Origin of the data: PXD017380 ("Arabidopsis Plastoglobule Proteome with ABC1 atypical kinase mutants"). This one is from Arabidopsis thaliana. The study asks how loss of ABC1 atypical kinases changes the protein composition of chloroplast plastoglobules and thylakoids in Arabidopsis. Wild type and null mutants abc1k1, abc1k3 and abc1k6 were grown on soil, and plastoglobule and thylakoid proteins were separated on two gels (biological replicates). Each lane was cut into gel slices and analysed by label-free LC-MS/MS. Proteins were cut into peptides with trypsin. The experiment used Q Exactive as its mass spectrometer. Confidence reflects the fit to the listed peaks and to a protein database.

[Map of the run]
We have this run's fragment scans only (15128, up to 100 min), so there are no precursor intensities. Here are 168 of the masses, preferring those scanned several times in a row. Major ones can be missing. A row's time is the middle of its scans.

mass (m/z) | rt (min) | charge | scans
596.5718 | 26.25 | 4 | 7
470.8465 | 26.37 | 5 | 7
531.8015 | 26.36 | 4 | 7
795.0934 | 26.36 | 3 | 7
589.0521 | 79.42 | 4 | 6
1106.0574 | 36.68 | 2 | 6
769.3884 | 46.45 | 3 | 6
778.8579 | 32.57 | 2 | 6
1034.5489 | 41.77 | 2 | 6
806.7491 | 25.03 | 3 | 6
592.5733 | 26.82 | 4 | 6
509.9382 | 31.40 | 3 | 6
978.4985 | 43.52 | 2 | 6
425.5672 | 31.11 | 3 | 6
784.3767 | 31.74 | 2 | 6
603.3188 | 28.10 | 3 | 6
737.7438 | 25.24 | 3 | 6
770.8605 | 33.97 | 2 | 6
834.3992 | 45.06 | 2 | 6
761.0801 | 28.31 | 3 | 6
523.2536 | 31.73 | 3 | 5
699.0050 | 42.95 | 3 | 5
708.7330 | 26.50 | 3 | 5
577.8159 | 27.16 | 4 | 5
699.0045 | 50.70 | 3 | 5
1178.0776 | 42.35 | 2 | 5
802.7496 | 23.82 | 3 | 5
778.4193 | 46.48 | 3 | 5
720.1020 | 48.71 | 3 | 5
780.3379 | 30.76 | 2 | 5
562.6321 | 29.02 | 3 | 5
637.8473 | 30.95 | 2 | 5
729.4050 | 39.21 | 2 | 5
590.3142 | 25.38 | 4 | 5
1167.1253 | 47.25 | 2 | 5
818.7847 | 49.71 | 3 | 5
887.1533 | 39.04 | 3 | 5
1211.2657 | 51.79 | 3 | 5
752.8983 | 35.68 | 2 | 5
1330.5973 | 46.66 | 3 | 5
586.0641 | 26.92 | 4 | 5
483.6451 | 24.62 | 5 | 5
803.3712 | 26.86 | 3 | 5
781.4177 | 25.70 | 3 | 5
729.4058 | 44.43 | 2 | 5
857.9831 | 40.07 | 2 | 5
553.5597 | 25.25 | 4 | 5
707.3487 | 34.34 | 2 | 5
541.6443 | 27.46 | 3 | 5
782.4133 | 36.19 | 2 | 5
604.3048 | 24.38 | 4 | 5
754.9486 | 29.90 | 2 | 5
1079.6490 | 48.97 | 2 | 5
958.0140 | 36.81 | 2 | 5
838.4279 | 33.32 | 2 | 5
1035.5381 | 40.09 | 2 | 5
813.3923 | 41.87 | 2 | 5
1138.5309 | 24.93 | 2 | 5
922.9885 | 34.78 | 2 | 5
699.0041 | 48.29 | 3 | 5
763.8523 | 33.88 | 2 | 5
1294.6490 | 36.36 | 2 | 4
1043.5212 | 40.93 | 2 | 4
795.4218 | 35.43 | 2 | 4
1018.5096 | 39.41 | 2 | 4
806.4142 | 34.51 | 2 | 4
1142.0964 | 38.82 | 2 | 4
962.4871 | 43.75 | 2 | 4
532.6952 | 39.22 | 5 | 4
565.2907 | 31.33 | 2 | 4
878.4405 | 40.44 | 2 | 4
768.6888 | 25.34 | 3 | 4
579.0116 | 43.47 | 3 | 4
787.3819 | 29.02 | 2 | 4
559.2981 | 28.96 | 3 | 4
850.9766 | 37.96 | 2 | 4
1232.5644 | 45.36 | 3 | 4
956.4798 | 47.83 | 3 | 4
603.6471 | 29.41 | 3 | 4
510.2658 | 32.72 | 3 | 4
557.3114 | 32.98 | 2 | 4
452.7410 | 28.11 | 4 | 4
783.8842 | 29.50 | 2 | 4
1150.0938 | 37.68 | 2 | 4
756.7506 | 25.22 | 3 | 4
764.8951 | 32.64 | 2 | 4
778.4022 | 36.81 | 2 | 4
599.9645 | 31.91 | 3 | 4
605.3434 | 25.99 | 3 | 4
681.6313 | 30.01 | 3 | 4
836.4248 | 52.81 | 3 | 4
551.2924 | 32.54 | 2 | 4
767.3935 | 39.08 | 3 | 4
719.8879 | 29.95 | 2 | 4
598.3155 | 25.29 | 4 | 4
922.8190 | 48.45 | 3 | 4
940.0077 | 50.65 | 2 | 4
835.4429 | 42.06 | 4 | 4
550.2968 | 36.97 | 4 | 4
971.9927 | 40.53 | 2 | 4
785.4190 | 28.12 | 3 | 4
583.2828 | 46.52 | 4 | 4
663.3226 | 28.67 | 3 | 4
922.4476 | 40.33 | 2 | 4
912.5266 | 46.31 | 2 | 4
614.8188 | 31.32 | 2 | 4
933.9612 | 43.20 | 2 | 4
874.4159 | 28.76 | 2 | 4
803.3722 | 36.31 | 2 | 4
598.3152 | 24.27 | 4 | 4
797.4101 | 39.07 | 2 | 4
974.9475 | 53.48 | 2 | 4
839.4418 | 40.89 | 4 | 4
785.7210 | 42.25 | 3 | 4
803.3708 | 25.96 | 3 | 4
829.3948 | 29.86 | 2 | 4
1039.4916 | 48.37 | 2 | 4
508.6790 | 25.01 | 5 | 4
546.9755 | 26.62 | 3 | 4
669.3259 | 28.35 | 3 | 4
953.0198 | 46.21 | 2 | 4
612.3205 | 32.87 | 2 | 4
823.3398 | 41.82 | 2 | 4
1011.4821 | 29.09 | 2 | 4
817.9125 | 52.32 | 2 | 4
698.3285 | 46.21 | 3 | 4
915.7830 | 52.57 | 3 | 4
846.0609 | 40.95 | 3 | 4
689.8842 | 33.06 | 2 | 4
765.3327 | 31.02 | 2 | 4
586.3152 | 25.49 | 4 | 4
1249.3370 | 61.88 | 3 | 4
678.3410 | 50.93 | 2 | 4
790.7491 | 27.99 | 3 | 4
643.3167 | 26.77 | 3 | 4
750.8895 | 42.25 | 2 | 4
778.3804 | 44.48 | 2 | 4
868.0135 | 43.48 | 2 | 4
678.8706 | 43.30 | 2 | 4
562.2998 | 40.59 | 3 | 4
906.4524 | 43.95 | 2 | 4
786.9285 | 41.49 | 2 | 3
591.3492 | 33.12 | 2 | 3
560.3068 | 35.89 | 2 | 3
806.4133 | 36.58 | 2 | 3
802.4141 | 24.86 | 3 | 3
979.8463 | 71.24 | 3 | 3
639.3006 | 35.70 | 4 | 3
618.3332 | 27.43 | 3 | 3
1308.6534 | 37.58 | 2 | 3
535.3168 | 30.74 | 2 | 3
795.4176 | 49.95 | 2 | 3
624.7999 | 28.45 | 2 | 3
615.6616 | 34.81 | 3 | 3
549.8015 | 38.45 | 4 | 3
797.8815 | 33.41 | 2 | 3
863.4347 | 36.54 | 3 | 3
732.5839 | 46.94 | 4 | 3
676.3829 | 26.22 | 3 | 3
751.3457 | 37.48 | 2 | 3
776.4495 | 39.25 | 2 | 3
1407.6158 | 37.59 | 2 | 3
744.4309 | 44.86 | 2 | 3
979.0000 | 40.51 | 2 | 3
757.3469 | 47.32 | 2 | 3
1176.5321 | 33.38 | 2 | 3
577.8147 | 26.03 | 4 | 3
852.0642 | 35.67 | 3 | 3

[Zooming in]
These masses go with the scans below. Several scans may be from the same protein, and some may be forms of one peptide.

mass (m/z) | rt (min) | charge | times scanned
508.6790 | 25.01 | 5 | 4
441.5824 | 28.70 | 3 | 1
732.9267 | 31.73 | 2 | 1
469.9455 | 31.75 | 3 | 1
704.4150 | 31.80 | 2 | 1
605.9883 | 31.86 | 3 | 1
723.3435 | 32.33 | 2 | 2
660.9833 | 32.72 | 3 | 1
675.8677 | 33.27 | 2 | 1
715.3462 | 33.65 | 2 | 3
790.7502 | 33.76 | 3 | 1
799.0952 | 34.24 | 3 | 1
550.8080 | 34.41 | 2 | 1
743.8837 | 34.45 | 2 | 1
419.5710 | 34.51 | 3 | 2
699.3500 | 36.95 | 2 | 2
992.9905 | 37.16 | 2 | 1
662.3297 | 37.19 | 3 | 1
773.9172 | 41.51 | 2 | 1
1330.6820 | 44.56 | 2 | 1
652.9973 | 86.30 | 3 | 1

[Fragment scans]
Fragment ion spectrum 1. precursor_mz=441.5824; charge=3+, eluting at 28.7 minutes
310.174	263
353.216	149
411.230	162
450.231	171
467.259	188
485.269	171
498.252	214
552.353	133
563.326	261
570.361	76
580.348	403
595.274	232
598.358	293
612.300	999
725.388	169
Possible identities:
1. EKLNLINSTYK 99%
Protein: ATP synthase subunit b, chloroplastic (atpF, P56759)
Peak identities:
mz,ion
310.174,y2
353.216,b3-H2O
411.230,y3
467.259,b4-H2O
485.269,b4
498.252,y4
570.361,a5
580.348,b5-H2O
595.274,y5-NH3
598.358,b5
612.300,y5
725.388,y6

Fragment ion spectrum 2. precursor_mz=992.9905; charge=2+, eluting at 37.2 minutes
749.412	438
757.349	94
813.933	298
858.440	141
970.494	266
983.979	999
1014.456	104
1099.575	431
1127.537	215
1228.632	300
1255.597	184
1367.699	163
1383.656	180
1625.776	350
Possible identities:
1. [Formyl]-NSEELREGAIQQLENAR 50%
2. NS[Formyl]EELREGAIQQLENAR 35%
Protein: ATP synthase subunit b, chloroplastic (atpF, P56759)
Peak identities under the best match:
mz,ion
749.412,y13 2+
757.349,b6
813.933,y14 2+
858.440,y7
983.979,precursor-H2O 2+
1014.456,b9
1127.537,b10
1228.632,y11
1255.597,b11
1367.699,y12-NH3
1383.656,b12
1625.776,b14

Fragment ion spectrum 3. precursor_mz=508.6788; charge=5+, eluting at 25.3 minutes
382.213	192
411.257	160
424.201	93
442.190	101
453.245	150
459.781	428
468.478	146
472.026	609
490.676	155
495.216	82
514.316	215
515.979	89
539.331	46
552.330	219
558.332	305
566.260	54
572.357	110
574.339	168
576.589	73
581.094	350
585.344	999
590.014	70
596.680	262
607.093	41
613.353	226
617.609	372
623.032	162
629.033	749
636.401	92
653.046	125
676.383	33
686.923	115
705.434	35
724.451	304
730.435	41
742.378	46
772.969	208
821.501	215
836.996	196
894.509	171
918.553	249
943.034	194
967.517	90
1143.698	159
Possible identities: no confident match

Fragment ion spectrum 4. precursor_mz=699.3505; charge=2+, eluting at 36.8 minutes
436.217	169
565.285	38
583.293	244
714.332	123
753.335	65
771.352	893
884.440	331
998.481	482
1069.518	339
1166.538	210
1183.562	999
Possible identities:
1. TINANIGMFGTMK 99%
Protein: ATP synthase subunit b, chloroplastic (atpF, P56759)
Peak identities:
mz,ion
565.285,y5-H2O
583.293,y5
714.332,y6
771.352,y7
884.440,y8
998.481,y9
1069.518,y10
1166.538,y11-NH3
1183.562,y11

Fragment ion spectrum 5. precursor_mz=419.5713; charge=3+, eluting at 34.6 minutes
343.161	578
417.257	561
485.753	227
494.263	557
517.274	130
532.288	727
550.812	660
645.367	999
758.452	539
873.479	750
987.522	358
Possible identities:
1. GVLNDLLDNRK 99%
Protein: ATP synthase subunit b, chloroplastic (atpF, P56759)
Peak identities:
mz,ion
343.161,int. LND
417.257,y3
485.753,y8-NH3 2+
494.263,y8 2+
532.288,y4
550.812,y9 2+
645.367,y5
758.452,y6
873.479,y7
987.522,y8

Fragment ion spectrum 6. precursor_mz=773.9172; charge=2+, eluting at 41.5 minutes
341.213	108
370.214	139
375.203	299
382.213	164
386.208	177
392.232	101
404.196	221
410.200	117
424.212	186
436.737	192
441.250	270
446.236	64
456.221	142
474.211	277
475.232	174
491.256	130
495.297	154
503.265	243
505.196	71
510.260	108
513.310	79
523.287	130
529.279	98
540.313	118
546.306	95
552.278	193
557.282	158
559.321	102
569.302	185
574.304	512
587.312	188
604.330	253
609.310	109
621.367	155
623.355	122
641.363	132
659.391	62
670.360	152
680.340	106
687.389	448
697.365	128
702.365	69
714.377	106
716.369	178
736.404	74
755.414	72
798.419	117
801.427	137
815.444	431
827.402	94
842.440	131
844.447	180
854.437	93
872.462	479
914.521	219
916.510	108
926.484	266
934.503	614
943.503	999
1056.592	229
Possible identities:
1. VFQQALQGAIGTLNS 95%
2. VFQQALQGALGTLNS 5%
Protein: ATP synthase subunit b, chloroplastic (atpF, P56759)
Peak identities under the best match:
mz,ion
375.203,b3
386.208,int. GTLN
404.196,int. FQQ
441.250,int. QQAL
474.211,y5-NH3
475.232,int. FQQA
491.256,y5
503.265,b4
546.306,a5
557.282,b5-NH3
574.304,b5
587.312,y6-NH3
604.330,y6
659.391,a6
670.360,b6-NH3
687.389,b6
714.377,y8-H2O
798.419,b7-NH3
815.444,b7
842.440,y9-H2O
854.437,b8-H2O
872.462,b8
926.484,b9-NH3
943.503,b9
1056.592,b10

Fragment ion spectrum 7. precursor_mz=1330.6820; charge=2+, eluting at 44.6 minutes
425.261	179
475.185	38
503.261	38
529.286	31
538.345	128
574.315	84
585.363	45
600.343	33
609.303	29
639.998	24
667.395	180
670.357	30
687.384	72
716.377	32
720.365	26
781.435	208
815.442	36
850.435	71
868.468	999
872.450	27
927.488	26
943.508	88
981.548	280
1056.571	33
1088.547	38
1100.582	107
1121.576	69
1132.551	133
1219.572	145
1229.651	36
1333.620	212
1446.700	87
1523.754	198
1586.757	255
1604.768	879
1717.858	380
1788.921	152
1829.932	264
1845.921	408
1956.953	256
Against scan 6, this peptide measures about 1113.53 Da heavier. The peaks in common include scan 6's b4, b6, b7, b8, b9 and b10. Shifted by that mass: that scan's y5 to 1604.768 (y14 here), y6 to 1717.858 (y15 here).
Possible identities:
1. VFQQALQGAIGTLNSC[Trioxidation]LSNELHLR 90%
Protein: ATP synthase subunit b, chloroplastic (atpF, P56759)
Peak identities:
mz,ion
425.261,y3
503.261,b4
538.345,y4
667.395,y5
670.357,b6-NH3
687.384,b6
781.435,y6
815.442,b7
850.435,y15-H2O 2+
868.468,y7
872.450,b8
943.508,b9
981.548,y8
1056.571,b10
1132.551,y9
1219.572,y10
1333.620,y11
1446.700,y12
1586.757,y14-H2O
1604.768,y14
1717.858,y15
1788.921,y16
1845.921,y17
1956.953,y18-NH3

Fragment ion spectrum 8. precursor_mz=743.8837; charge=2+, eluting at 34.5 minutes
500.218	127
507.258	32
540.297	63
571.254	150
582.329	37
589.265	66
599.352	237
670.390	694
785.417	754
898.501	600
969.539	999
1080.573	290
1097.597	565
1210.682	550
Possible identities:
1. EM[Oxidation]IQAIDAPDIVR 99%
Protein: Probable plastid-lipid-associated protein 8, chloroplastic (PAP8, Q941D3)
Peak identities:
mz,ion
500.218,b4-H2O
540.297,y10-H2O 2+
571.254,b5-H2O
582.329,y5-NH3
589.265,b5
599.352,y5
670.390,y6
785.417,y7
898.501,y8
969.539,y9
1080.573,y10-NH3
1097.597,y10
1210.682,y11

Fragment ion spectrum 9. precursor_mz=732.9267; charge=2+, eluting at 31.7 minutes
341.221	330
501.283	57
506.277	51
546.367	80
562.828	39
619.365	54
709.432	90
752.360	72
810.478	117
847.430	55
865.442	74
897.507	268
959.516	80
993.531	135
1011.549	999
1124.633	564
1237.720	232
Possible identities:
1. LNLINSTYK[Carbamidomethyl]TLK 65%
2. LNLINSTYKTLK[Carbamidomethyl] 5%
Protein: ATP synthase subunit b, chloroplastic (atpF, P56759), if the peptide is right
Peak identities under the best match:
mz,ion
341.221,b3
506.277,y8 2+
546.367,y4
562.828,y9 2+
619.365,y10 2+
709.432,y5
810.478,y6
897.507,y7
993.531,y8-H2O
1011.549,y8
1124.633,y9
1237.720,y10

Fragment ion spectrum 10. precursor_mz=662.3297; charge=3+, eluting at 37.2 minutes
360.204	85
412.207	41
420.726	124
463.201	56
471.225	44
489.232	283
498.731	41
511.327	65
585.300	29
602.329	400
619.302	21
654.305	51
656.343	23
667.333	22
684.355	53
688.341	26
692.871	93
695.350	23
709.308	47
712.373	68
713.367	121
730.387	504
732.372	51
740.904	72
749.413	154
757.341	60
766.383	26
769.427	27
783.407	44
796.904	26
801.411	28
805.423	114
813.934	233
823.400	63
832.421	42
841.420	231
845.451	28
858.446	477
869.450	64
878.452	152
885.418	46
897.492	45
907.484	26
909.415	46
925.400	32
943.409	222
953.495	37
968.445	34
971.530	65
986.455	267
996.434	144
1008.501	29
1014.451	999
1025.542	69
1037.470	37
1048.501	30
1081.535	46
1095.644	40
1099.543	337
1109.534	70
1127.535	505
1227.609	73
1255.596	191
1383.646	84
Possible identities:
1. NS[Formyl]EELREGAIQQLENAR 65%
2. [Formyl]-NSEELREGAIQQLENAR 20%
Protein: ATP synthase subunit b, chloroplastic (atpF, P56759)
Peak identities under the best match:
mz,ion
360.204,y3
463.201,b8-H2O 2+
585.300,y5-NH3
602.329,y5
619.302,b11-H2O 2+
684.355,y12-NH3 2+
692.871,y12 2+
712.373,y6-H2O
713.367,y6-NH3
730.387,y6
740.904,y13-NH3 2+
749.413,y13 2+
805.423,y14-NH3 2+
813.934,y14 2+
841.420,y7-NH3
858.446,y7
869.450,y15-H2O 2+
878.452,y15 2+
925.400,b8-H2O
943.409,b8
971.530,y8
986.455,a9
996.434,b9-H2O
1014.451,b9
1025.542,y9-NH3
1099.543,a10
1109.534,b10-H2O
1127.535,b10
1255.596,b11
1383.646,b12

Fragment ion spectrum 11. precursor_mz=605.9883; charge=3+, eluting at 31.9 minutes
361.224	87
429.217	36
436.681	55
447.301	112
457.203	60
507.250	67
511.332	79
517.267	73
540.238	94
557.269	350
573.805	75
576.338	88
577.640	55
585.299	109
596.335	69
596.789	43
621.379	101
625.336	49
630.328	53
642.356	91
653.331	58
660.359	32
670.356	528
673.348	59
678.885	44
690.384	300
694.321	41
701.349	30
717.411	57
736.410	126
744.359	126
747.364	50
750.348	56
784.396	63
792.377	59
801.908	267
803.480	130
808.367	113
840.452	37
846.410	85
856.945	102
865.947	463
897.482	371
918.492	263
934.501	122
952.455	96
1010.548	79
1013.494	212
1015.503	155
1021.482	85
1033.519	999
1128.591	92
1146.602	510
Possible identities: no confident match

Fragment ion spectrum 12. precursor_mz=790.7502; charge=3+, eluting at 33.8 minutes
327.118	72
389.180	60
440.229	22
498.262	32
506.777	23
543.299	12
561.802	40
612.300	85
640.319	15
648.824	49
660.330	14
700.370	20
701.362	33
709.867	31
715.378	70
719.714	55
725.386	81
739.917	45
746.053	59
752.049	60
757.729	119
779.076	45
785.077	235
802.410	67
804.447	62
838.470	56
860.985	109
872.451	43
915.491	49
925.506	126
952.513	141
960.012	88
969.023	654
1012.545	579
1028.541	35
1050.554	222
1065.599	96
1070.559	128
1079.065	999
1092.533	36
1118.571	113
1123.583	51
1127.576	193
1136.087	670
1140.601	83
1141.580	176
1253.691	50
Compared with scan 1, the neutral mass is about 1047.50 Da heavier. The peaks in common include scan 1's y4, y5 and y6.
Possible identities:
1. VNGYSEIEREKLNLINSTYK 99%
Protein: ATP synthase subunit b, chloroplastic (atpF, P56759)
Peak identities:
mz,ion
498.262,y4
612.300,y5
701.362,b12-NH3 2+
709.867,b12 2+
719.714,y18 3+
725.386,y6
739.917,y12 2+
757.729,y19 3+
785.077,precursor-NH3 3+
804.447,y13 2+
838.470,y7
860.985,y14 2+
925.506,y15 2+
952.513,y8
960.012,y16-H2O 2+
969.023,y16 2+
1050.554,y17 2+
1065.599,y9
1070.559,y18-NH3 2+
1079.065,y18 2+
1127.576,y19-NH3 2+
1136.087,y19 2+

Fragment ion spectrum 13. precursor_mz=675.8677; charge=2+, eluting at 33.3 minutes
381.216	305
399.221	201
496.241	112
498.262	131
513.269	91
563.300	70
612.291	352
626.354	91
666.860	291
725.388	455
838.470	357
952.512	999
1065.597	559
Relative to scan 1, the neutral mass is about 28.00 Da heavier. The peaks in common include scan 1's y4 and y6. Shifted by that mass: that scan's b4 to 513.269, b5 to 626.354.
Possible identities:
1. EK[Formyl]LNLINSTYK 60%
2. [Formyl]-EKLNLINSTYK 30%
Protein: ATP synthase subunit b, chloroplastic (atpF, P56759)
Peak identities under the best match:
mz,ion
381.216,b3-H2O
399.221,b3
496.241,b4-NH3
498.262,y4
513.269,b4
626.354,b5
666.860,precursor-H2O 2+
725.388,y6
838.470,y7
952.512,y8
1065.597,y9

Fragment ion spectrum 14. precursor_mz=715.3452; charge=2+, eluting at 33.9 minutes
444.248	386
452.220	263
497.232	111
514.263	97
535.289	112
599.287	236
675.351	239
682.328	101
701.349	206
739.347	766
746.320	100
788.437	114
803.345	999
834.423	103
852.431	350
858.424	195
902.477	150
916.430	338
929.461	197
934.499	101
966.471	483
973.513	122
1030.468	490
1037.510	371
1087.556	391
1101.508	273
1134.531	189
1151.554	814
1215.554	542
Compared with scan 4, the neutral mass is about 31.99 Da heavier. Moved by the same mass: scan 4's y6 to 746.320, y7 to 803.345, y8 to 916.430, y9 to 1030.468, y10 to 1101.508.
Possible identities:
1. TINANIGM[Oxidation]FGTM[Oxidation]K 99%
Protein: ATP synthase subunit b, chloroplastic (atpF, P56759)
Peak identities:
mz,ion
452.220,y4
497.232,b5-NH3
514.263,b5
535.289,y5-CH4SO
599.287,y5
682.328,y6-CH4SO
739.347,y7-CH4SO
746.320,y6
803.345,y7
852.431,y8-CH4SO
916.430,y8
966.471,y9-CH4SO
1030.468,y9
1037.510,y10-CH4SO
1101.508,y10
1151.554,y11-CH4SO
1215.554,y11

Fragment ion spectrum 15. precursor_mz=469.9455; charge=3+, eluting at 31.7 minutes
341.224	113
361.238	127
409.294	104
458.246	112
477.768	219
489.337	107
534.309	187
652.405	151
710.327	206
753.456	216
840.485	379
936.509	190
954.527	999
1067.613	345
Possible identities:
1. LNLINSTYKTLK 99%
Protein: ATP synthase subunit b, chloroplastic (atpF, P56759)
Peak identities:
mz,ion
477.768,y8 2+
489.337,y4
534.309,y9 2+
652.405,y5
753.456,y6
840.485,y7
936.509,y8-H2O
954.527,y8
1067.613,y9

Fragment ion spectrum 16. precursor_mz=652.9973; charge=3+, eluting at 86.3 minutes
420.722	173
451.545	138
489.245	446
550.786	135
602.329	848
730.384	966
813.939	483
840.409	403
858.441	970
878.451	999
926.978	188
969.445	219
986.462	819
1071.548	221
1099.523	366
Possible identities:
1. NSEELREGAIQQLENAR 90%
Protein: ATP synthase subunit b, chloroplastic (atpF, P56759)
Peak identities:
mz,ion
420.722,y7-H2O 2+
489.245,y4
602.329,y5
730.384,y6
813.939,y14 2+
858.441,y7
878.451,y15 2+
969.445,b9-NH3
986.462,b9
1071.548,a10
1099.523,b10

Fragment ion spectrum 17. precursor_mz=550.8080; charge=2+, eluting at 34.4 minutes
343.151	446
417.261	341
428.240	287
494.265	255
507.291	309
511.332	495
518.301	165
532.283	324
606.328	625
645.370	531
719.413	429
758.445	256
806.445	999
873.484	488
Relative to scan 5, the neutral mass is about 156.09 Da lighter. Shared peaks include that scan's y3, y4, y5, y6, y7 and y8 2+.
Possible identities:
1. LNDLLDNRK 99%
Protein: ATP synthase subunit b, chloroplastic (atpF, P56759)
Peak identities:
mz,ion
417.261,y3
428.240,y7-H2O 2+
494.265,y8 2+
532.283,y4
645.370,y5
758.445,y6
873.484,y7

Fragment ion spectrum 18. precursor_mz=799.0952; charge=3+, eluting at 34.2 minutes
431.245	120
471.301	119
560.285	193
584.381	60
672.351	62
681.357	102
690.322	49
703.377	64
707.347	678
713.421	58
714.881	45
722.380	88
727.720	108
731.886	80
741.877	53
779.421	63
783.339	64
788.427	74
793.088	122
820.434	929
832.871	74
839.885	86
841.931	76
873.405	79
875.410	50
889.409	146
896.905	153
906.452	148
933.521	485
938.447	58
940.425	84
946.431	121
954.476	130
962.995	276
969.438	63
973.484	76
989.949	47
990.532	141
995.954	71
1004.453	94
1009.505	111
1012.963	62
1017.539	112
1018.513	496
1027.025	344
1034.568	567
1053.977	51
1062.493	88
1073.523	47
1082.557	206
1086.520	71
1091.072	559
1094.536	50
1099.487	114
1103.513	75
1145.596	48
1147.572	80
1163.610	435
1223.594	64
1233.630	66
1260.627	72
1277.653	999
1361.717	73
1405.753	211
Possible identities:
1. TLKQLENYKNETILFEQQR 99%
Protein: ATP synthase subunit b, chloroplastic (atpF, P56759)
Peak identities:
mz,ion
560.285,y4
584.381,b5
672.351,b11-H2O 2+
681.357,b11 2+
690.322,y5-NH3
703.377,y11 2+
707.347,y5
713.421,b6
727.720,y17 3+
731.886,b12 2+
779.421,b13-H2O 2+
788.427,b13 2+
793.088,precursor-H2O 3+
820.434,y6
841.931,y13 2+
906.452,y14 2+
933.521,y7
954.476,y15-NH3 2+
962.995,y15 2+
990.532,b8
1017.539,y8-NH3
1018.513,y16-NH3 2+
1027.025,y16 2+
1034.568,y8
1082.557,y17-NH3 2+
1091.072,y17 2+
1145.596,y9-H2O
1163.610,y9
1260.627,y10-NH3
1277.653,y10
1361.717,b11
1405.753,y11

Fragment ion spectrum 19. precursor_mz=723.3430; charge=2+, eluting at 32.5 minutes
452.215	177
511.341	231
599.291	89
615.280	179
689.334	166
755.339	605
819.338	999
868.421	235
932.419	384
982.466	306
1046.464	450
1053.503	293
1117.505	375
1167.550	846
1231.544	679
Against scan 14, this peptide measures about 16.00 Da heavier. Shared peaks include scan 14's y4 and y5. Shifted by that mass: that scan's y7 to 819.338, y8 to 932.419, y9 to 1046.464, y10 to 1117.505, y11 to 1231.544.
Possible identities:
1. TINANIGM[Dioxidation]FGTM[Oxidation]K 85%
Protein: ATP synthase subunit b, chloroplastic (atpF, P56759)
Peak identities:
mz,ion
452.215,y4
599.291,y5
755.339,y7-CH4SO
819.338,y7
868.421,y8-CH4SO
932.419,y8
982.466,y9-CH4SO
1046.464,y9
1053.503,y10-CH4SO
1117.505,y10
1167.550,y11-CH4SO
1231.544,y11

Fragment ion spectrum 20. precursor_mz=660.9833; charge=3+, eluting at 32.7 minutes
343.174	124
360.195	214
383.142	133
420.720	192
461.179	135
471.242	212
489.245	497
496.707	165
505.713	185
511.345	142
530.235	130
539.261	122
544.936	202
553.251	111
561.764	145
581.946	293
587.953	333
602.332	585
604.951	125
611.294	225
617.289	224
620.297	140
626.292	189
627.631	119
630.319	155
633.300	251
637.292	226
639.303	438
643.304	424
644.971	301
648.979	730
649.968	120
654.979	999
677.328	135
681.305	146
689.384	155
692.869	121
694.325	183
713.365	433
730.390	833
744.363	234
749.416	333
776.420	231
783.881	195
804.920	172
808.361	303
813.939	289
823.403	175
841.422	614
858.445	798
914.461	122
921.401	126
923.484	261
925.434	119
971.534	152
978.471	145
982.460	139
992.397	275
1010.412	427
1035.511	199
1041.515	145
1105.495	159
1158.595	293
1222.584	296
Compared with scan 16, the neutral mass is about 23.96 Da heavier. The peaks in common include that scan's y4, y5, y6, y7 and y14 2+. Shifted by that mass: that scan's b9 to 1010.412.
Possible identities:
1. NSEELREGAIQQLENAR plus an aluminium ion in place of three protons (+23.958 Da), site not determined 90%
Protein: ATP synthase subunit b, chloroplastic (atpF, P56759)
Peak identities:
mz,ion
343.174,y3-NH3
360.195,y3
420.720,y7-H2O 2+
471.242,y4-H2O
489.245,y4
496.707,b9-H2O 2+
505.713,b9 2+
553.251,b10-H2O 2+
602.332,y5
617.289,b11-H2O 2+
626.292,b11 2+
654.979,precursor-H2O 3+
681.305,b12-H2O 2+
692.869,y12 2+
713.365,y6-NH3
730.390,y6
749.416,y13 2+
804.920,y14-H2O 2+
813.939,y14 2+
841.422,y7-NH3
858.445,y7
925.434,y16-NH3 2+
971.534,y8
992.397,b9-H2O
1010.412,b9
1105.495,b10-H2O

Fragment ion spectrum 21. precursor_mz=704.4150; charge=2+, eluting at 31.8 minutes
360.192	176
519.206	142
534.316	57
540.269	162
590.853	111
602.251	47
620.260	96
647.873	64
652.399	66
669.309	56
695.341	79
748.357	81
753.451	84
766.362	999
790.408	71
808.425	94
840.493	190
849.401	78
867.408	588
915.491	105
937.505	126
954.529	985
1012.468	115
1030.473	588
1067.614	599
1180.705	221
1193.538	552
Same neutral mass as scan 15, in a different charge state and at about the same time. Recurring here: that scan's y5, y6, y7, y8, y9 and y9 2+.
Possible identities:
1. LNLINSTYKTLK 99%
Protein: ATP synthase subunit b, chloroplastic (atpF, P56759)
Peak identities:
mz,ion
534.316,y9 2+
590.853,y10 2+
647.873,y11 2+
652.399,y5
753.451,y6
840.493,y7
937.505,y8-NH3
954.529,y8
1067.614,y9
1180.705,y10
Likely also present: LTYYTPEYETK, 2+, precursor 704.34. Ions: y4 540.269, y5 669.309, y6 766.362, y7 867.408, y8 1030.473, y9 1193.538

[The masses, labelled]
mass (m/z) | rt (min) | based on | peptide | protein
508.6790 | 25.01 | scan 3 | no label | -
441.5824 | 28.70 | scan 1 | EKLNLINSTYK | atpF
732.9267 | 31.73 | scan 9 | LNLINSTYK[Carbamidomethyl]TLK (uncertain) | atpF, if the peptide is right
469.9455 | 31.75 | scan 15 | LNLINSTYKTLK | atpF
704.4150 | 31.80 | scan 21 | LNLINSTYKTLK | atpF
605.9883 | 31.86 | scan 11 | no label | -
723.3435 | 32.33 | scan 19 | TINANIGM[Dioxidation]FGTM[Oxidation]K | atpF
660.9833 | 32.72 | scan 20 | NSEELREGAIQQLENAR, carrying an aluminium ion in place of three protons (+23.958 Da) at an undetermined site | atpF
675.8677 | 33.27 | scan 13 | EK[Formyl]LNLINSTYK (site uncertain) | atpF
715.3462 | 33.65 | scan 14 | TINANIGM[Oxidation]FGTM[Oxidation]K | atpF
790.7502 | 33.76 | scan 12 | VNGYSEIEREKLNLINSTYK | atpF
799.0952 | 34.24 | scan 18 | TLKQLENYKNETILFEQQR | atpF
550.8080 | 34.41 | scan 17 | LNDLLDNRK | atpF
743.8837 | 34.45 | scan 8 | EM[Oxidation]IQAIDAPDIVR | PAP8
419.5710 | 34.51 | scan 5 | GVLNDLLDNRK | atpF
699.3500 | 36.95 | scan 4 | TINANIGMFGTMK | atpF
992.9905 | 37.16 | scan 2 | [Formyl]-NSEELREGAIQQLENAR (site uncertain) | atpF
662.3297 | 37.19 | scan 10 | NS[Formyl]EELREGAIQQLENAR (site uncertain) | atpF
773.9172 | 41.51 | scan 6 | VFQQALQGAIGTLNS | atpF
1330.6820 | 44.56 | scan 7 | VFQQALQGAIGTLNSC[Trioxidation]LSNELHLR | atpF
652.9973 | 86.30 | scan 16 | NSEELREGAIQQLENAR | atpF

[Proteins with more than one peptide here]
- Scans 1, 2, 4, 5, 6, 7, 10, 12, 13, 14, 15, 16, 17, 18, 19, 20 and 21: 10 peptides of ATP synthase subunit b, chloroplastic (atpF, P56759). These scans cover residues 47-57, 66-82, 97-135 and 144-180 of its 184 residues. Scan 9 may belong here too.